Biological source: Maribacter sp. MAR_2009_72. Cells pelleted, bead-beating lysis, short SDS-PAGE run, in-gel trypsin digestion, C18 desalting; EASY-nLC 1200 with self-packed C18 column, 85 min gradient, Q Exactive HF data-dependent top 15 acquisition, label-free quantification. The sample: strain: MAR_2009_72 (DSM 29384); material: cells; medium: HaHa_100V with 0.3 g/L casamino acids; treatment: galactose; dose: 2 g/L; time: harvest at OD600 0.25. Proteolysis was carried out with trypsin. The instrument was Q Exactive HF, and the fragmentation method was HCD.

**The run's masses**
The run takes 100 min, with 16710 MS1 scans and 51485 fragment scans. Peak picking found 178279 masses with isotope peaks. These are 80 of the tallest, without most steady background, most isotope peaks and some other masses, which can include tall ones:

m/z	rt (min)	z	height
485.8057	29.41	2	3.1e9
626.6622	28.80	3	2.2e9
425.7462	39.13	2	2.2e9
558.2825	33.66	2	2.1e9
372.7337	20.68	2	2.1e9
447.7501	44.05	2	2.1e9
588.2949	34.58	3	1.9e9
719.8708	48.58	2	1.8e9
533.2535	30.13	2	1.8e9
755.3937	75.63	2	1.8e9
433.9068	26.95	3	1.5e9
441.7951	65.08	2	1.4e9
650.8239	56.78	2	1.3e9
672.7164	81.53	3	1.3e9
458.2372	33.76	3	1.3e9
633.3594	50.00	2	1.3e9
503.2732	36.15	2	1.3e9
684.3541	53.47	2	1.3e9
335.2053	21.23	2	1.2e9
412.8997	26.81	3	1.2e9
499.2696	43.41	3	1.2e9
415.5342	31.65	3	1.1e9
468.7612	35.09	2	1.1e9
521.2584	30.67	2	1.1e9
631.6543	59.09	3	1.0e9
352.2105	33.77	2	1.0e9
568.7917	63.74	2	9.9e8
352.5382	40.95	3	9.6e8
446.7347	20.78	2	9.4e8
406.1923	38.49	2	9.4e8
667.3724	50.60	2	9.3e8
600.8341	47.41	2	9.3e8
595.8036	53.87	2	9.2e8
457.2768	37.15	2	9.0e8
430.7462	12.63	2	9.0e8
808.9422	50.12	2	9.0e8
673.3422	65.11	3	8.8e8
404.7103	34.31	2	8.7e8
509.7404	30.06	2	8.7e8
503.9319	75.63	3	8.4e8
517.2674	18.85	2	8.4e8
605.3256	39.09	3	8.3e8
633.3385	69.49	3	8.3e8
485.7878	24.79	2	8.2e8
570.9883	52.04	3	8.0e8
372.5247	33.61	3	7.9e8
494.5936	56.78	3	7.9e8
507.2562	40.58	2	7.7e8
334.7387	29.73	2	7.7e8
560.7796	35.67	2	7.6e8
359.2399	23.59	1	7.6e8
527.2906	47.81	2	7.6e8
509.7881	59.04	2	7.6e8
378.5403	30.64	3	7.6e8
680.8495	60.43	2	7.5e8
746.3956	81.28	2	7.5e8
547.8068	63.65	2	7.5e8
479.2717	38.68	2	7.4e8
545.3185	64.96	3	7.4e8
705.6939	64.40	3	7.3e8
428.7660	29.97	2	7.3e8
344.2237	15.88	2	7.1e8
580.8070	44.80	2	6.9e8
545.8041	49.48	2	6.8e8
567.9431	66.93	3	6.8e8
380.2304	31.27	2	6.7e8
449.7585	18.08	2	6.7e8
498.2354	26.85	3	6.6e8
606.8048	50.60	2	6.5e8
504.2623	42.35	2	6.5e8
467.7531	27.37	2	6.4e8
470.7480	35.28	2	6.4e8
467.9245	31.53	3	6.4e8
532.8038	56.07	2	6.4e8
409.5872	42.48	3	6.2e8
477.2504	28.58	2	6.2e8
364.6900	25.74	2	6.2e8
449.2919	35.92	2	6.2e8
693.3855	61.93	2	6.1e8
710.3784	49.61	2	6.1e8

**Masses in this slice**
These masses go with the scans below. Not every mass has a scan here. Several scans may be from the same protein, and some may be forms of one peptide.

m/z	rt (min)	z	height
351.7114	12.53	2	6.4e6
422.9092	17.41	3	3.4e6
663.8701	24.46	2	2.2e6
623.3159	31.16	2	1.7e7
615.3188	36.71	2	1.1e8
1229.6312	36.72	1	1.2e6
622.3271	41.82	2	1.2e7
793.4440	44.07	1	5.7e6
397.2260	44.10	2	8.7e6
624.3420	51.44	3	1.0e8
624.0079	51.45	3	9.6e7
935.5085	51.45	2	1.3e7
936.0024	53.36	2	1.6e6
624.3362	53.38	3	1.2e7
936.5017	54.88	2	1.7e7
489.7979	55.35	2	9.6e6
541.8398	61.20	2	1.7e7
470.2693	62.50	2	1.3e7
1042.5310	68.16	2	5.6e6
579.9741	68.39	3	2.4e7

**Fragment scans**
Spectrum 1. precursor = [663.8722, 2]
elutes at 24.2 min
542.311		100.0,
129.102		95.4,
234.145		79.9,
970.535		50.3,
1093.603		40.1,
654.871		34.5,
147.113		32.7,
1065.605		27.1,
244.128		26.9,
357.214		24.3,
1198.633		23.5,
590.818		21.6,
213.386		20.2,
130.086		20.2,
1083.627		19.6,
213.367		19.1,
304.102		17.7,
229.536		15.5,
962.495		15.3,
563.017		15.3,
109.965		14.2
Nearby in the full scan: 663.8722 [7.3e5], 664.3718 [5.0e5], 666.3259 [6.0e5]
Putative peptide: unidentified

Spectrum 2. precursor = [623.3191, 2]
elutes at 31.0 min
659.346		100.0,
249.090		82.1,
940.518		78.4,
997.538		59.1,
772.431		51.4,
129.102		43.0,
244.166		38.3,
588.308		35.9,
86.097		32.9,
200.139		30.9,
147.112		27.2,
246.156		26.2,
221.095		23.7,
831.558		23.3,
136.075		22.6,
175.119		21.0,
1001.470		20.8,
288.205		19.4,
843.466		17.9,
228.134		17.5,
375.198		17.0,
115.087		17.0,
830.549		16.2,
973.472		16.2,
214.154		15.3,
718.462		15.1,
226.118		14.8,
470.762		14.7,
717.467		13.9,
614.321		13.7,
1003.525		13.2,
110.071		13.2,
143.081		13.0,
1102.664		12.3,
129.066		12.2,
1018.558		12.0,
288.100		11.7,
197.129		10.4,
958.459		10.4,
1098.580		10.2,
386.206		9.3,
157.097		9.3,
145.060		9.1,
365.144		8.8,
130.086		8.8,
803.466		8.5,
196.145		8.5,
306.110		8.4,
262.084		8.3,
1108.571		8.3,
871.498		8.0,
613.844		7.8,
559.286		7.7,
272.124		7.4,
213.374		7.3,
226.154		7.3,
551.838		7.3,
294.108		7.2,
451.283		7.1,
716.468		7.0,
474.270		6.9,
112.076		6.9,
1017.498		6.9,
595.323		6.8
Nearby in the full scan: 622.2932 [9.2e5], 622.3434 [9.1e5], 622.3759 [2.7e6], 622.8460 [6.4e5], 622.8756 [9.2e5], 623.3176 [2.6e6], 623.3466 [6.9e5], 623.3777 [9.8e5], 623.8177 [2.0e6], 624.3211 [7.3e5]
Putative peptide: M[Oxidation]TGPALANVEAR (high)
Identified fragments: 659.35 = y(6), 249.09 = b(2), 940.52 = y(9), 997.54 = y(10), 772.43 = y(7), 588.31 = y(5), 86.10 = immonium L/I, 246.16 = y(2), 221.10 = a(2), 175.12 = y(1), 843.47 = y(8), 375.20 = y(3), 226.12 = int GPA, 470.76 = y(9)²⁺, 288.10 = b(3)-H2O, 1098.58 = y(11), 306.11 = b(3), 474.27 = y(4)

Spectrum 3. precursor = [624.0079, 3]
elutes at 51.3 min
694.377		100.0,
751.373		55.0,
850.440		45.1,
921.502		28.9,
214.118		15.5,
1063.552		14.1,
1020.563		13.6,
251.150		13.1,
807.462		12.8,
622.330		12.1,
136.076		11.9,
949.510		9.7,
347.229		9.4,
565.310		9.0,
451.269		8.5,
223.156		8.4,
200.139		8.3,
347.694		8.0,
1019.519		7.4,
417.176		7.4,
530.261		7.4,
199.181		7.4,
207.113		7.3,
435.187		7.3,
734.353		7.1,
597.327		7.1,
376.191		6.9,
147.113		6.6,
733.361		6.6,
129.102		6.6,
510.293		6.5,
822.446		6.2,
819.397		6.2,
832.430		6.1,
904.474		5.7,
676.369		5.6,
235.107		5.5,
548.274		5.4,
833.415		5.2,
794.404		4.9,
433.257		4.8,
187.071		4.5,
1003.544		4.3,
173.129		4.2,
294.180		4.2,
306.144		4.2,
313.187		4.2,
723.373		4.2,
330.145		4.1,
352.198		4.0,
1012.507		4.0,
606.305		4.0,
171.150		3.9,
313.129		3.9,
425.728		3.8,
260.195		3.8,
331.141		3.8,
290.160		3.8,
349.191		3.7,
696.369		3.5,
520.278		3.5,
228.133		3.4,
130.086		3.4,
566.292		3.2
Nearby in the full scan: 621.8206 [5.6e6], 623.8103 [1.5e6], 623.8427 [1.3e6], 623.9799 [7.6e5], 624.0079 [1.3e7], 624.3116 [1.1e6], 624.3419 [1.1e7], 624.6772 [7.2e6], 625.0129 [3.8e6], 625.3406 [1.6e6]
Putative peptide: HITVNGEVVNIPSYSLK (high)
Identified fragments: 694.38 = y(6), 751.37 = b(7), 850.44 = b(8), 921.50 = y(8), 214.12 = int VN, 1063.55 = b(10), 1020.56 = y(9), 251.15 = b(2), 807.46 = y(7), 622.33 = b(6), 136.08 = immonium Y, 949.51 = b(9), 347.23 = y(3), 565.31 = b(5), 451.27 = b(4), 223.16 = a(2), 200.14 = int NI-CO, 347.69 = y(6)²⁺, 435.19 = int PSYS, 734.35 = b(7)-NH3, 597.33 = y(5), 376.19 = b(7)²⁺, 147.11 = y(1), 733.36 = b(7)-H2O, 129.10 = y(1)-H2O, 510.29 = y(4), 822.45 = a(8), 832.43 = b(8)-H2O, 904.47 = y(8)-NH3, 676.37 = y(6)-H2O, 548.27 = int PSYSL, 833.42 = b(8)-NH3, 433.26 = b(4)-H2O, 187.07 = int GE, 1003.54 = y(9)-NH3, 313.19 = int VVN, 352.20 = b(3), 425.73 = b(8)²⁺, 260.20 = y(2), 290.16 = y(5)-H2O²⁺, 228.13 = int NI, 130.09 = y(1)-NH3

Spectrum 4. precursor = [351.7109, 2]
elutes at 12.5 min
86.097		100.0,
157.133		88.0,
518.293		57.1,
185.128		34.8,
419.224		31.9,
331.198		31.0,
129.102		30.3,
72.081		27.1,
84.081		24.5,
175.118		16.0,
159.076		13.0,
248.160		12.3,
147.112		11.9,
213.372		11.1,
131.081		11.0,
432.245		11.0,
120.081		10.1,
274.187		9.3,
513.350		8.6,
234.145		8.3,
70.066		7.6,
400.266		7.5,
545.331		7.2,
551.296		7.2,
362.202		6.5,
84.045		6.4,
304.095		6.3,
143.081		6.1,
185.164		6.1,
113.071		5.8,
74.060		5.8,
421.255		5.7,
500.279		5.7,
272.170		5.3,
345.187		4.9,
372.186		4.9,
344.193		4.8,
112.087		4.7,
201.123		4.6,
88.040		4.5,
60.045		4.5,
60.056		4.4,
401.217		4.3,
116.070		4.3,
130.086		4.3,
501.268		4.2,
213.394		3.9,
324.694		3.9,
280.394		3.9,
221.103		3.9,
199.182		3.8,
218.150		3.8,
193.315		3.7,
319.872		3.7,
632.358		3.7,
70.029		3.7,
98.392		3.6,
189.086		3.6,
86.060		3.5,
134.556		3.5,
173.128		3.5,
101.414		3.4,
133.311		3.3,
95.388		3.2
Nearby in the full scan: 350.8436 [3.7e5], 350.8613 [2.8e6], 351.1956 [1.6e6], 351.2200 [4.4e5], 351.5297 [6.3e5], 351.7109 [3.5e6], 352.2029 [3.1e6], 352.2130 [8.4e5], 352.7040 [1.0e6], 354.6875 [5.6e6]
Putative peptide: ALVGNTK (fairly high)
Identified fragments: 86.10 = immonium L/I, 157.13 = a(2), 518.29 = y(5), 185.13 = b(2), 419.22 = y(4), 129.10 = y(1)-H2O, 72.08 = immonium V, 84.08 = immonium K-NH3, 248.16 = y(2), 147.11 = y(1), 362.20 = y(3), 74.06 = immonium T, 500.28 = y(5)-H2O, 372.19 = int VGNT, 344.19 = y(3)-H2O, 401.22 = y(4)-H2O, 130.09 = y(1)-NH3, 501.27 = y(5)-NH3

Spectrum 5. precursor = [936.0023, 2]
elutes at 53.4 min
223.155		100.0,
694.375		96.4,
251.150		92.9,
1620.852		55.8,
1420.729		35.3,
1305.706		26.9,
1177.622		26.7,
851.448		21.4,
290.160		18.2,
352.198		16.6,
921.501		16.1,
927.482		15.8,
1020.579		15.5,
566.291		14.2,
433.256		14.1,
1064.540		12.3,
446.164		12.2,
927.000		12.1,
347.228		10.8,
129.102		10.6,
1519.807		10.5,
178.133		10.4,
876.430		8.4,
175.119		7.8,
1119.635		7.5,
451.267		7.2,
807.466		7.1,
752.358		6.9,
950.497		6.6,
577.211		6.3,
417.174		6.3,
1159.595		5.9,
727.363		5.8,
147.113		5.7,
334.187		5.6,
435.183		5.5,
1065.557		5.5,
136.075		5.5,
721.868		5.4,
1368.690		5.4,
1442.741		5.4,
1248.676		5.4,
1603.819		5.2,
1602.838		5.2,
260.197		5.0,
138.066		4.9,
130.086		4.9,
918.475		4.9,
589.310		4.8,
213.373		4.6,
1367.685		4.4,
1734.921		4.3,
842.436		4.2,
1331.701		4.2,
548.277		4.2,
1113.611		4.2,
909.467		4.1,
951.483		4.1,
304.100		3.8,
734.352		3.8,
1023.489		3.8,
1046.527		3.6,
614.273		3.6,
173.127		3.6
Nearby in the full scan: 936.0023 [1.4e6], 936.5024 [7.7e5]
Against scan 3, this peptide measures about 0.99 Da heavier. Recurring here: that scan's b(4), y(1), y(2), y(3), y(6), y(7), y(8) and y(9). Shifted by that mass: that scan's b(5) to 566.29, b(7) to 752.36, b(9) to 950.50, b(10) to 1064.54.
Putative peptide: HITVN[Deamidated]GEVVNIPSYSLK (high)
Identified fragments: 223.16 = a(2), 694.38 = y(6), 251.15 = b(2), 1620.85 = y(15), 1420.73 = y(13), 1305.71 = y(12), 1177.62 = b(11), 352.20 = b(3), 921.50 = y(8), 927.48 = precursor-NH3²⁺, 1020.58 = y(9), 566.29 = b(5), 433.26 = b(4)-H2O, 1064.54 = b(10), 927.00 = precursor-H2O²⁺, 347.23 = y(3), 129.10 = y(1)-H2O, 1519.81 = y(14), 1119.64 = y(10), 451.27 = b(4), 807.47 = y(7), 752.36 = b(7), 950.50 = b(9), 1159.60 = b(11)-H2O, 147.11 = y(1), 334.19 = b(3)-H2O, 136.08 = immonium Y, 1248.68 = y(11), 1603.82 = y(15)-NH3, 1602.84 = y(15)-H2O, 260.20 = y(2), 130.09 = y(1)-NH3, 589.31 = b(11)²⁺, 548.28 = b(5)-H2O, 734.35 = b(7)-H2O, 1046.53 = b(10)-H2O

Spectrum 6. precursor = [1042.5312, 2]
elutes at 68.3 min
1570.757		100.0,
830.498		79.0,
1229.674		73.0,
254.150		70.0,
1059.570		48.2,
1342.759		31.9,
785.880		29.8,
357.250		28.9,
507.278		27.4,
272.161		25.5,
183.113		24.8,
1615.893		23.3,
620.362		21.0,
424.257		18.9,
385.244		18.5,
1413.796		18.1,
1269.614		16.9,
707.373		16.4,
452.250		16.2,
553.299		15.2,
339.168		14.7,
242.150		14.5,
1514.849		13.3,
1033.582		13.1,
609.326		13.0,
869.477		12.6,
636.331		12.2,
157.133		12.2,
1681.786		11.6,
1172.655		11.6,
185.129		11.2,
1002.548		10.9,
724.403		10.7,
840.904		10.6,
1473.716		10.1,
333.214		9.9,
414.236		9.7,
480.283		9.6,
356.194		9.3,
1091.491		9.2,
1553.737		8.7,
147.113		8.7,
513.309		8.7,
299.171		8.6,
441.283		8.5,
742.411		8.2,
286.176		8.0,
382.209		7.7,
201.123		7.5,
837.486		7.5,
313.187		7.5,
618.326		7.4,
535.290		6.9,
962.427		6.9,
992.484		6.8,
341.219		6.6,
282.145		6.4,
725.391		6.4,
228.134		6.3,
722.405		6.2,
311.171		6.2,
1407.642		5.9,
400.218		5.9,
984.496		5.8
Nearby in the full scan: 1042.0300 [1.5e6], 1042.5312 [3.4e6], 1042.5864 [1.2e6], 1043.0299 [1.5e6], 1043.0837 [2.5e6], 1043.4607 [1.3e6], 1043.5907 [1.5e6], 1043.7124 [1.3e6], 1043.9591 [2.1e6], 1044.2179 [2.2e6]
Putative peptide: VTAIQPGFGNNDFIEFSVK at M+1 (high)
Identified fragments: 1570.76 = y(14), 254.15 = b(3)-H2O, 785.88 = y(14)²⁺, 357.25 = a(4), 272.16 = b(3), 183.11 = b(2)-H2O, 385.24 = b(4), 1269.61 = y(11), 609.33 = y(5), 869.48 = y(7), 1681.79 = y(15)-NH3, 840.90 = y(15)-H2O²⁺, 1473.72 = y(13), 333.21 = y(3), 414.24 = int TAIQ, 480.28 = y(4), 1553.74 = y(14)-NH3, 147.11 = y(1), 513.31 = b(5), 286.18 = int TAI, 201.12 = b(2), 313.19 = int AIQ, 992.48 = y(18)²⁺, 722.41 = y(6), 984.50 = y(8)

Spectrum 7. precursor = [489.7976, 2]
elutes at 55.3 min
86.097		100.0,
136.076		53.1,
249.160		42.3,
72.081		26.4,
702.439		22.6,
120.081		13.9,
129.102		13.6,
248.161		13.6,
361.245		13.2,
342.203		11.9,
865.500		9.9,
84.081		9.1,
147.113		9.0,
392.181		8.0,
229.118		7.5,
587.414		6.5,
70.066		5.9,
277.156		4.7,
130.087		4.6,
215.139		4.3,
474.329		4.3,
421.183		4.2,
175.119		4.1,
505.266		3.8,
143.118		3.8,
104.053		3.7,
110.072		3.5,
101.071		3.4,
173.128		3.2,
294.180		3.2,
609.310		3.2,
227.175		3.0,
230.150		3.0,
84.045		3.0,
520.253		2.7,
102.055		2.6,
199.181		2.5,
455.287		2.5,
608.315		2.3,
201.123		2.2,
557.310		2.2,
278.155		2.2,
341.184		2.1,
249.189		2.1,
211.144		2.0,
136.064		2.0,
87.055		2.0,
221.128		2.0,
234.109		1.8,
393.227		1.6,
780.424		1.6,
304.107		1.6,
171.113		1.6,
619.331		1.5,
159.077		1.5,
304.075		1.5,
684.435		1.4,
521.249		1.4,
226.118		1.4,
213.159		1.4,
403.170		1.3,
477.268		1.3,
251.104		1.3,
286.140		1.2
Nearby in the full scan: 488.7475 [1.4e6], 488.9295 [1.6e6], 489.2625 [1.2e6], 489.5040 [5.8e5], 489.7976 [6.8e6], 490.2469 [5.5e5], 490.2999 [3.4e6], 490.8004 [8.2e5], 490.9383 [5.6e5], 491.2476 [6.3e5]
Putative peptide: LYDLILTK (high)
Identified fragments: 86.10 = immonium L/I, 136.08 = immonium Y, 249.16 = a(2), 702.44 = y(6), 129.10 = y(1)-H2O, 248.16 = y(2), 361.25 = y(3), 342.20 = int DLI, 865.50 = y(7), 84.08 = immonium K-NH3, 147.11 = y(1), 392.18 = b(3), 229.12 = int DL, 587.41 = y(5), 277.16 = b(2), 130.09 = y(1)-NH3, 215.14 = int LT, 474.33 = y(4), 505.27 = b(4), 227.18 = int LI, 230.15 = y(2)-H2O, 199.18 = int LI-CO, 455.29 = int DLIL, 201.12 = int DL-CO, 684.44 = y(6)-H2O, 477.27 = a(4)

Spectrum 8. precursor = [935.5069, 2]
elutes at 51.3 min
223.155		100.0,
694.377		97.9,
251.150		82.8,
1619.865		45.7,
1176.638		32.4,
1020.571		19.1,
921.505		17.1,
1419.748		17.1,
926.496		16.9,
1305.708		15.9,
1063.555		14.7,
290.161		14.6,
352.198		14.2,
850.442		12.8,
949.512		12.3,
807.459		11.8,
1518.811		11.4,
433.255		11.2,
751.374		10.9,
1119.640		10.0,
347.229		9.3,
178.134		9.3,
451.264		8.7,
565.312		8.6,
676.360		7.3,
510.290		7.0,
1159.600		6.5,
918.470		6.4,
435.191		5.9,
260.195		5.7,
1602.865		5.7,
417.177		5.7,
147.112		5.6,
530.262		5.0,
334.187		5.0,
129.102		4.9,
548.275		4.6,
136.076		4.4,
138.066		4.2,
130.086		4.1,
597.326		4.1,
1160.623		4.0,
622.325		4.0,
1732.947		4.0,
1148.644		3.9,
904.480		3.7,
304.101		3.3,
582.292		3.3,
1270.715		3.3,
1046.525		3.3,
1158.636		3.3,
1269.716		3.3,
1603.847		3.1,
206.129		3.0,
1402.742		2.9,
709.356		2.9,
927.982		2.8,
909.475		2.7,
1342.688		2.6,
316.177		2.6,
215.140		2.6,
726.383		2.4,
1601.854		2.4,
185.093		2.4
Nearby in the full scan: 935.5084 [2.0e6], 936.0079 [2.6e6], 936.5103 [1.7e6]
The same neutral mass as scan 3, in a different charge state and at about the same time. Recurring here: that scan's y(2), y(3), y(4), y(5), y(6), y(7), y(8) and y(9).
Putative peptide: HITVNGEVVNIPSYSLK (high)
Identified fragments: 223.16 = a(2), 694.38 = y(6), 251.15 = b(2), 1619.87 = y(15), 1176.64 = b(11), 1020.57 = y(9), 921.51 = y(8), 1419.75 = y(13), 926.50 = precursor-H2O²⁺, 1305.71 = y(12), 1063.56 = b(10), 352.20 = b(3), 850.44 = b(8), 949.51 = b(9), 807.46 = y(7), 1518.81 = y(14), 433.26 = b(4)-H2O, 751.37 = b(7), 1119.64 = y(10), 347.23 = y(3), 451.26 = b(4), 565.31 = b(5), 676.36 = y(6)-H2O, 510.29 = y(4), 1159.60 = b(11)-NH3, 435.19 = int PSYS, 260.20 = y(2), 147.11 = y(1), 334.19 = b(3)-H2O, 129.10 = y(1)-H2O, 548.28 = int PSYSL, 136.08 = immonium Y, 130.09 = y(1)-NH3, 597.33 = y(5), 622.33 = b(6), 1732.95 = y(16), 1148.64 = a(11), 904.48 = y(8)-NH3, 1046.53 = b(10)-NH3, 1158.64 = b(11)-H2O, 215.14 = int IT, 1601.85 = y(15)-H2O, 185.09 = int PS

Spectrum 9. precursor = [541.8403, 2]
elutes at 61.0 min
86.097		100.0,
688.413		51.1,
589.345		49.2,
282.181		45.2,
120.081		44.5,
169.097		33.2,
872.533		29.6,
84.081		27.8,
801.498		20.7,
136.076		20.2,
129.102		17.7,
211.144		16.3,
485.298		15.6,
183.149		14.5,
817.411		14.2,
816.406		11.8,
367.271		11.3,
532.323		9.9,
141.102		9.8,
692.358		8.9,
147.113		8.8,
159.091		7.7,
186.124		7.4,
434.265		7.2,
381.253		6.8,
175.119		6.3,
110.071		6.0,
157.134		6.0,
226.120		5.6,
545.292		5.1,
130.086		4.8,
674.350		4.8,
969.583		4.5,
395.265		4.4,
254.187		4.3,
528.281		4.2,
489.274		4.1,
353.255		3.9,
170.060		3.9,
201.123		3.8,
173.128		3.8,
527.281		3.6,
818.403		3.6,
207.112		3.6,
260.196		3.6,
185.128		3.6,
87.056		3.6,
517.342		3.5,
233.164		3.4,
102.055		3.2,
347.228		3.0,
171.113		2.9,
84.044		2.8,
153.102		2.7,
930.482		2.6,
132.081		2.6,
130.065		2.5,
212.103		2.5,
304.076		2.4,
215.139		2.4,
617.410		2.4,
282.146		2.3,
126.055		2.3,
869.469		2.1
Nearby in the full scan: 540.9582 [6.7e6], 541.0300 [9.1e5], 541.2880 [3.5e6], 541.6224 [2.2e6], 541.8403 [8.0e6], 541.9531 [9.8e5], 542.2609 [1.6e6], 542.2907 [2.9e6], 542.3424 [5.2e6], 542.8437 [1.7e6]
Putative peptide: LPAIVGPIFR (high)
Identified fragments: 86.10 = immonium L/I, 688.41 = y(6), 589.35 = y(5), 282.18 = b(3), 120.08 = immonium F, 169.10 = int PA, 872.53 = y(8), 801.50 = y(7), 211.14 = b(2), 485.30 = y(9)²⁺, 183.15 = a(2), 367.27 = a(4), 532.32 = y(4), 141.10 = int PA-CO, 381.25 = int PAIV, 175.12 = y(1), 157.13 = int AI-CO, 969.58 = y(9), 395.27 = b(4), 254.19 = a(3), 185.13 = int AI

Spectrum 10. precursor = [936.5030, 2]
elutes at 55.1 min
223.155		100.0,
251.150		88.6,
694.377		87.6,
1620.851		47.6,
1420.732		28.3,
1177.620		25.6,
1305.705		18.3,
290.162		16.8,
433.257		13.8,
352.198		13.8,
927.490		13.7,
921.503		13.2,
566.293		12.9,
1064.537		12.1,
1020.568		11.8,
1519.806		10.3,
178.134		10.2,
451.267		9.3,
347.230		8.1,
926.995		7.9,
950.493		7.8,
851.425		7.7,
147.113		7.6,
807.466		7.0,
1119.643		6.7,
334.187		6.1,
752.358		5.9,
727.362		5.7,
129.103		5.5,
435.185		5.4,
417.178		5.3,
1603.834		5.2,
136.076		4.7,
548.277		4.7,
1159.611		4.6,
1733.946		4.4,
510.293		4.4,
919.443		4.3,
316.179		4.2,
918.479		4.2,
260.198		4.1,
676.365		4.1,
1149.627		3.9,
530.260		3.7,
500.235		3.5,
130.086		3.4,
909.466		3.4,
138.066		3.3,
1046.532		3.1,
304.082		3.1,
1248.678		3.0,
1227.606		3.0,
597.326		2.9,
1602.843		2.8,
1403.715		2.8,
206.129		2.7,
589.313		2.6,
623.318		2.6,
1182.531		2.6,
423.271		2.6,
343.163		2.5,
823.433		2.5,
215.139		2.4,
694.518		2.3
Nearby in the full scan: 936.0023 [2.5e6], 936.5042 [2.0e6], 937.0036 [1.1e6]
Putative peptide: HITVN[Deamidated]GEVVNIPSYSLK at M+1 (fairly high)
Identified fragments: 223.16 = a(2), 251.15 = b(2), 694.38 = y(6), 1620.85 = y(15), 1420.73 = y(13), 1177.62 = b(11), 1305.71 = y(12), 433.26 = b(4)-H2O, 352.20 = b(3), 927.49 = precursor-NH3²⁺, 921.50 = y(8), 566.29 = b(5), 1064.54 = b(10), 1020.57 = y(9), 1519.81 = y(14), 451.27 = b(4), 347.23 = y(3), 927.00 = precursor-H2O²⁺, 950.49 = b(9), 851.43 = b(8), 147.11 = y(1), 807.47 = y(7), 1119.64 = y(10), 334.19 = b(3)-H2O, 752.36 = b(7), 129.10 = y(1)-H2O, 435.19 = int PSYS, 1603.83 = y(15)-NH3, 136.08 = immonium Y, 548.28 = b(5)-H2O, 1159.61 = b(11)-H2O, 1733.95 = y(16), 510.29 = y(4), 260.20 = y(2), 676.37 = y(6)-H2O, 1149.63 = a(11), 130.09 = y(1)-NH3, 1046.53 = b(10)-H2O, 1248.68 = y(11), 597.33 = y(5), 1602.84 = y(15)-H2O, 1403.72 = y(13)-NH3, 589.31 = b(11)²⁺, 623.32 = b(6), 423.27 = a(4), 823.43 = a(8), 215.14 = int IT

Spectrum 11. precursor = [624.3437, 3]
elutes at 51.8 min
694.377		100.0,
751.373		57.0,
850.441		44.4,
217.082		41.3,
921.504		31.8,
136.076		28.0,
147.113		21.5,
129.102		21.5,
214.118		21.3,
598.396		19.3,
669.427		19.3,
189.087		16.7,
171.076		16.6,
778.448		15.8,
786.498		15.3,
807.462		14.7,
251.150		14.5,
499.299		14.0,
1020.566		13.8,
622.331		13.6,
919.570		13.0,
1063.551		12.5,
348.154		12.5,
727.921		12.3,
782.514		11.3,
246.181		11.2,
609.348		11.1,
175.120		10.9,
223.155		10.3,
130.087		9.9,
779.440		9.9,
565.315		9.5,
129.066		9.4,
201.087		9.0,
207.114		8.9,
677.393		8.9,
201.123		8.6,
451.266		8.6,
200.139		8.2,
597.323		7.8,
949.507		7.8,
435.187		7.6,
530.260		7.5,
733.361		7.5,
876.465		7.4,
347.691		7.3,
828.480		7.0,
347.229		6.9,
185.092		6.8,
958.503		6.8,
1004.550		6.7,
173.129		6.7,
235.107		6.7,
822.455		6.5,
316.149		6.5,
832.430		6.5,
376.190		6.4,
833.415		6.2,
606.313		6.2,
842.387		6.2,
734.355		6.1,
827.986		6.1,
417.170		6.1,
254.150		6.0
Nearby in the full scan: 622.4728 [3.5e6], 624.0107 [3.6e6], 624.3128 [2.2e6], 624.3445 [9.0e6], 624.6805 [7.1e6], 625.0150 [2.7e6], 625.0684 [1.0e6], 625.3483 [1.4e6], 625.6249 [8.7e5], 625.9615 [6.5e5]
Putative peptide: HITVNGEVVNIPSYSLK at M+1 (high)
Identified fragments: 694.38 = y(6), 751.37 = b(7), 850.44 = b(8), 921.50 = y(8), 136.08 = immonium Y, 147.11 = y(1), 129.10 = y(1)-H2O, 214.12 = int VN, 807.46 = y(7), 251.15 = b(2), 1020.57 = y(9), 622.33 = b(6), 1063.55 = b(10), 348.15 = int PSY, 223.16 = a(2), 130.09 = y(1)-NH3, 565.32 = b(5), 201.12 = int TV, 451.27 = b(4), 597.32 = y(5), 949.51 = b(9), 435.19 = int PSYS, 733.36 = b(7)-H2O, 347.69 = y(6)²⁺, 347.23 = y(3), 185.09 = int PS, 173.13 = int TV-CO, 832.43 = b(8)-H2O, 376.19 = b(7)²⁺, 833.42 = b(8)-NH3

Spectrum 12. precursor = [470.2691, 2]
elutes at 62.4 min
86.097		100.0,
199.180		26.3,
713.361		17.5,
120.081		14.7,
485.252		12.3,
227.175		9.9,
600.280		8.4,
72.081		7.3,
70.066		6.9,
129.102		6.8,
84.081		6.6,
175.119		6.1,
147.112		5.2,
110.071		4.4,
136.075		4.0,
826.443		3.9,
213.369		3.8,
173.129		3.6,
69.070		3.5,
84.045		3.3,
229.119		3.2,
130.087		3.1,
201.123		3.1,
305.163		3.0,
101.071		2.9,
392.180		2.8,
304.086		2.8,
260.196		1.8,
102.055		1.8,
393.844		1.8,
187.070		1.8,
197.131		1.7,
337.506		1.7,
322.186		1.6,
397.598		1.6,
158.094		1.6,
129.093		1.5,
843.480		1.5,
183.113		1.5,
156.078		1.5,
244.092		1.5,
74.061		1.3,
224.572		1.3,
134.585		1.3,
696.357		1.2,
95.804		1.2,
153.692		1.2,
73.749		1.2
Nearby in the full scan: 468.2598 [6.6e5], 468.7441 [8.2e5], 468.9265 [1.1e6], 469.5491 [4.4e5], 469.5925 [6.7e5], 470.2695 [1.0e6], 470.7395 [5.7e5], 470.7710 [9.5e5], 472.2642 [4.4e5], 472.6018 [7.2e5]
Putative peptide: ILIDYFR (high)
Identified fragments: 86.10 = immonium L/I, 199.18 = a(2), 713.36 = y(5), 120.08 = immonium F, 485.25 = y(3), 227.18 = b(2), 600.28 = y(4), 175.12 = y(1), 136.08 = immonium Y, 826.44 = y(6), 229.12 = int ID, 201.12 = int ID-CO, 305.16 = y(2)-NH3, 392.18 = int IDY, 322.19 = y(2), 158.09 = y(1)-NH3

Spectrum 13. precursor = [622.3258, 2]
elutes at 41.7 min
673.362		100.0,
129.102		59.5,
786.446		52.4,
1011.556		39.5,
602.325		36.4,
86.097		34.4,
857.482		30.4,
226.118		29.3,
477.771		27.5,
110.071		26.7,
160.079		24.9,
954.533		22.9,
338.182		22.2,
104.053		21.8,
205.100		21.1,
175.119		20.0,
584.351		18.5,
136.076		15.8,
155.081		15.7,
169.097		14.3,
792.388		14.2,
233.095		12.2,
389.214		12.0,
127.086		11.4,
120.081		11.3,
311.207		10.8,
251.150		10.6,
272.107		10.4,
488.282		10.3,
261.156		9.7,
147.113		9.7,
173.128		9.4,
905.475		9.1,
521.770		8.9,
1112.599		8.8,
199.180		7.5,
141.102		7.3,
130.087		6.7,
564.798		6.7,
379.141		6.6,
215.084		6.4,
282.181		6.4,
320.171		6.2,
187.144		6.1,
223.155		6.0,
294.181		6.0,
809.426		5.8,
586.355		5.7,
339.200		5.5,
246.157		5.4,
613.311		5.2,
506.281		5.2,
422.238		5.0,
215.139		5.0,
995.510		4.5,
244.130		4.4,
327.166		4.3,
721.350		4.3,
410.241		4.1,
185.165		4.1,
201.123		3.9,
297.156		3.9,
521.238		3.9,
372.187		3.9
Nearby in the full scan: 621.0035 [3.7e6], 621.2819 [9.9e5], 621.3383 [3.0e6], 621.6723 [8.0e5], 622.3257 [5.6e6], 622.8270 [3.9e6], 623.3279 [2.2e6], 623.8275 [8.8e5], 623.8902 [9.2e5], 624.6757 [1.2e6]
Putative peptide: MTGPALANVE[Methyl]AR (fairly high)
Identified fragments: 673.36 = y(6), 786.45 = y(7), 1011.56 = y(10), 602.33 = y(5), 86.10 = immonium L/I, 857.48 = y(8), 226.12 = int GPA, 477.77 = y(9)²⁺, 954.53 = y(9), 104.05 = immonium M, 205.10 = a(2), 175.12 = y(1), 155.08 = int GP, 169.10 = int PA, 233.10 = b(2), 389.21 = y(3), 127.09 = int GP-CO, 272.11 = b(3)-H2O, 488.28 = y(4), 1112.60 = y(11), 141.10 = int PA-CO, 215.08 = b(2)-H2O, 282.18 = int PAL, 339.20 = int GPAL, 246.16 = y(2), 506.28 = y(10)²⁺, 327.17 = int TGPA, 372.19 = y(3)-NH3

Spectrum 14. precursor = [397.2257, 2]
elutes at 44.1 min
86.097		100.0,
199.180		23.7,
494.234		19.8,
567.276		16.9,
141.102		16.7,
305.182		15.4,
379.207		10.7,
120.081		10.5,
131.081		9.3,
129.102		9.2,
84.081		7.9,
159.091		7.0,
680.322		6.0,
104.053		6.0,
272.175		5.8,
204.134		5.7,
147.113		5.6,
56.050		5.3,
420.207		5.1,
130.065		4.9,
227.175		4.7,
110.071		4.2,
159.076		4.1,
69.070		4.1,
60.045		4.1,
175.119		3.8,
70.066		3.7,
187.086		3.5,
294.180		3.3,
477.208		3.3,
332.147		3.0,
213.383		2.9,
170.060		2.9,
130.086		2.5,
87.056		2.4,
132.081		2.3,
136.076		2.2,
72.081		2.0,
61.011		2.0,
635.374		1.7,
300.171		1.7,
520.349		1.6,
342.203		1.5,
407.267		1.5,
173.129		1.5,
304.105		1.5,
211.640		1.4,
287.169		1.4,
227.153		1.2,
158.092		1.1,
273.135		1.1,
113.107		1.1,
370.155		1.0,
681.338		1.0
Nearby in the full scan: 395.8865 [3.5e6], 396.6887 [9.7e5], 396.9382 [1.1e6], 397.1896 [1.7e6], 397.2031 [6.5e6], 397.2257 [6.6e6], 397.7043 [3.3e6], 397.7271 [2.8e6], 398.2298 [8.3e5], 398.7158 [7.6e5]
Putative peptide: SADLLFK (high)
Identified fragments: 86.10 = immonium L/I, 120.08 = immonium F, 131.08 = a(2), 129.10 = y(1)-H2O, 84.08 = immonium K-NH3, 147.11 = y(1), 159.08 = b(2), 60.05 = a(1), 294.18 = y(2), 130.09 = y(1)-NH3, 635.37 = y(5), 520.35 = y(4), 342.20 = int DLL, 407.27 = y(3)

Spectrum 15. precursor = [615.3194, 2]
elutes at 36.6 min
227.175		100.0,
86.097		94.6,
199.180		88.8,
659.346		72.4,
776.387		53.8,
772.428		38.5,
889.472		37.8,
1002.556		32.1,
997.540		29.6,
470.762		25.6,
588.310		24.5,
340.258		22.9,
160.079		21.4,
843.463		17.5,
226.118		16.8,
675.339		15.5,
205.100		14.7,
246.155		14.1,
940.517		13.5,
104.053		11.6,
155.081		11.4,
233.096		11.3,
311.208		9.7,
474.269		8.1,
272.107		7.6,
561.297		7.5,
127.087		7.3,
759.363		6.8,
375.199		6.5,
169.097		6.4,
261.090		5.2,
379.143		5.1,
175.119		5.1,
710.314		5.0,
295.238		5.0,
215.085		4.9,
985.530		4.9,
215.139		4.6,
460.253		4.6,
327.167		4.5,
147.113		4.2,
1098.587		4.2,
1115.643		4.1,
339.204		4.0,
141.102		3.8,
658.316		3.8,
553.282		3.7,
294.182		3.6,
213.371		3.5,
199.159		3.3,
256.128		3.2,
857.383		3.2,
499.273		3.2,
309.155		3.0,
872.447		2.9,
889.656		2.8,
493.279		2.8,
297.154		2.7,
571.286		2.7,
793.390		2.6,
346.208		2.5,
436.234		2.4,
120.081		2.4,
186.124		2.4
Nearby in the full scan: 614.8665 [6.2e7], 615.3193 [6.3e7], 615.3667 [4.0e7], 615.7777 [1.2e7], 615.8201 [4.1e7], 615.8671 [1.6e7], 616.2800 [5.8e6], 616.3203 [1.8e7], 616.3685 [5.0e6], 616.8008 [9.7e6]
Relative to scan 13, this peptide measures about 14.01 Da lighter. Recurring here: that scan's b(2), y(1) and y(2). Moved by the same mass: scan 13's y(3) to 375.20, y(4) to 474.27, y(5) to 588.31, y(6) to 659.35, y(7) to 772.43.
Putative peptide: MTGPALANVEAR (high)
Identified fragments: 86.10 = immonium L/I, 659.35 = y(6), 772.43 = y(7), 997.54 = y(10), 470.76 = y(9)²⁺, 588.31 = y(5), 843.46 = y(8), 226.12 = int GPA, 205.10 = a(2), 246.16 = y(2), 940.52 = y(9), 104.05 = immonium M, 155.08 = int GP, 233.10 = b(2), 474.27 = y(4), 272.11 = b(3)-H2O, 127.09 = int GP-CO, 375.20 = y(3), 169.10 = int PA, 175.12 = y(1), 215.09 = b(2)-H2O, 327.17 = int TGPA, 1098.59 = y(11), 339.20 = int GPAL, 141.10 = int PA-CO, 553.28 = b(6)-H2O, 256.13 = int TGP, 499.27 = y(10)²⁺, 571.29 = b(6)
Looks chimeric with: ILIITNTNQAK (2+, m/z 614.87): 147.11 = y(1), 227.18 = b(2), 340.26 = b(3), 346.21 = y(3), 460.25 = y(4), 561.30 = y(5), 675.34 = y(6), 776.39 = y(7), 889.47 = y(8), 1002.56 = y(9), 1115.64 = y(10)

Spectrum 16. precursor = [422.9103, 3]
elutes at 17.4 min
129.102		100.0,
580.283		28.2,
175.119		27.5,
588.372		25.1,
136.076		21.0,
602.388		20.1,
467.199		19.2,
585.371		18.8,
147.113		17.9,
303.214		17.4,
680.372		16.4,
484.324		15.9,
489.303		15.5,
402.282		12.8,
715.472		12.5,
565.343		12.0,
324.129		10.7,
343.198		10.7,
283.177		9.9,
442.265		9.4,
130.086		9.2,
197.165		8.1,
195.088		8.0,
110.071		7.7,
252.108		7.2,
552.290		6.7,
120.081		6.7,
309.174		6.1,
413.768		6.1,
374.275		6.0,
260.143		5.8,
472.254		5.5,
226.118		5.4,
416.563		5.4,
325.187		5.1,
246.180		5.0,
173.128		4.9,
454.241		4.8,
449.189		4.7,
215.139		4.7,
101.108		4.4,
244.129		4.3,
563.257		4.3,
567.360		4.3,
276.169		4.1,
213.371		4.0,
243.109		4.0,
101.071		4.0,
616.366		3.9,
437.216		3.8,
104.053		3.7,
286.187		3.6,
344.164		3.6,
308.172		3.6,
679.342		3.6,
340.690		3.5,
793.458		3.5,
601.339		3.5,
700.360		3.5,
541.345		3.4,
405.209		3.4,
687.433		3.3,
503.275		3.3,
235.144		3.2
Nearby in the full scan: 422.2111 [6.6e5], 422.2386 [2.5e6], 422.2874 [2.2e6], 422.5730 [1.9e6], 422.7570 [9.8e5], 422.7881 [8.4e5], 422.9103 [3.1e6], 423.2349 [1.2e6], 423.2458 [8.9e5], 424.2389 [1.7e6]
Putative peptide: NHTNLVVDKVK (high)
Identified fragments: 129.10 = y(1)-H2O, 580.28 = b(5), 588.37 = y(5), 467.20 = b(4), 147.11 = y(1), 489.30 = y(4), 343.20 = int VDK, 442.27 = int VVDK, 130.09 = y(1)-NH3, 110.07 = immonium H, 252.11 = b(2), 552.29 = b(10)-NH3²⁺, 374.28 = y(3), 246.18 = y(2), 449.19 = b(4)-H2O, 101.11 = immonium K, 563.26 = b(5)-NH3, 687.43 = y(6)

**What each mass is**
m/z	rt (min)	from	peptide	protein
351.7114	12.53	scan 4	ALVGNTK	-
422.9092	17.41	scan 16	NHTNLVVDKVK	-
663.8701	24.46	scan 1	unassigned	-
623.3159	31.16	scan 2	M[Oxidation]TGPALANVEAR	-
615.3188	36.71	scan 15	MTGPALANVEAR	-
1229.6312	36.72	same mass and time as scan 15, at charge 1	MTGPALANVEAR	-
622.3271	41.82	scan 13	MTGPALANVE[Methyl]AR	-
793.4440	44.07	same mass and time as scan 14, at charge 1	SADLLFK	ATP-dependent RNA helicase RhlE (A0A1H4PKQ7)
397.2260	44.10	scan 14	SADLLFK	ATP-dependent RNA helicase RhlE (A0A1H4PKQ7)
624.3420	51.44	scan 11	HITVNGEVVNIPSYSLK at M+1	-
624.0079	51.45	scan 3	HITVNGEVVNIPSYSLK	-
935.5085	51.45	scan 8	HITVNGEVVNIPSYSLK	-
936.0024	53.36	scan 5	HITVN[Deamidated]GEVVNIPSYSLK	-
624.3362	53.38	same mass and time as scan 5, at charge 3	HITVN[Deamidated]GEVVNIPSYSLK	-
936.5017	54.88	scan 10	HITVN[Deamidated]GEVVNIPSYSLK at M+1	-
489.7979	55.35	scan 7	LYDLILTK	ATP-dependent RNA helicase RhlE (A0A1H4PKQ7)
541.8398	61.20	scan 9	LPAIVGPIFR	-
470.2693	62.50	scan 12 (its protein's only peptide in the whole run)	ILIDYFR	menD (rests on one peptide)
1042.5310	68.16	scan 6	VTAIQPGFGNNDFIEFSVK at M+1	-
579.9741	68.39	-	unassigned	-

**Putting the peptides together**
- Scans 7 and 14: 2 peptides of ATP-dependent RNA helicase RhlE (SAMN05192540_2299, A0A1H4PKQ7, Maribacter dokdonensis). These scans cover residues 132-139 and 255-261 of its 451 residues.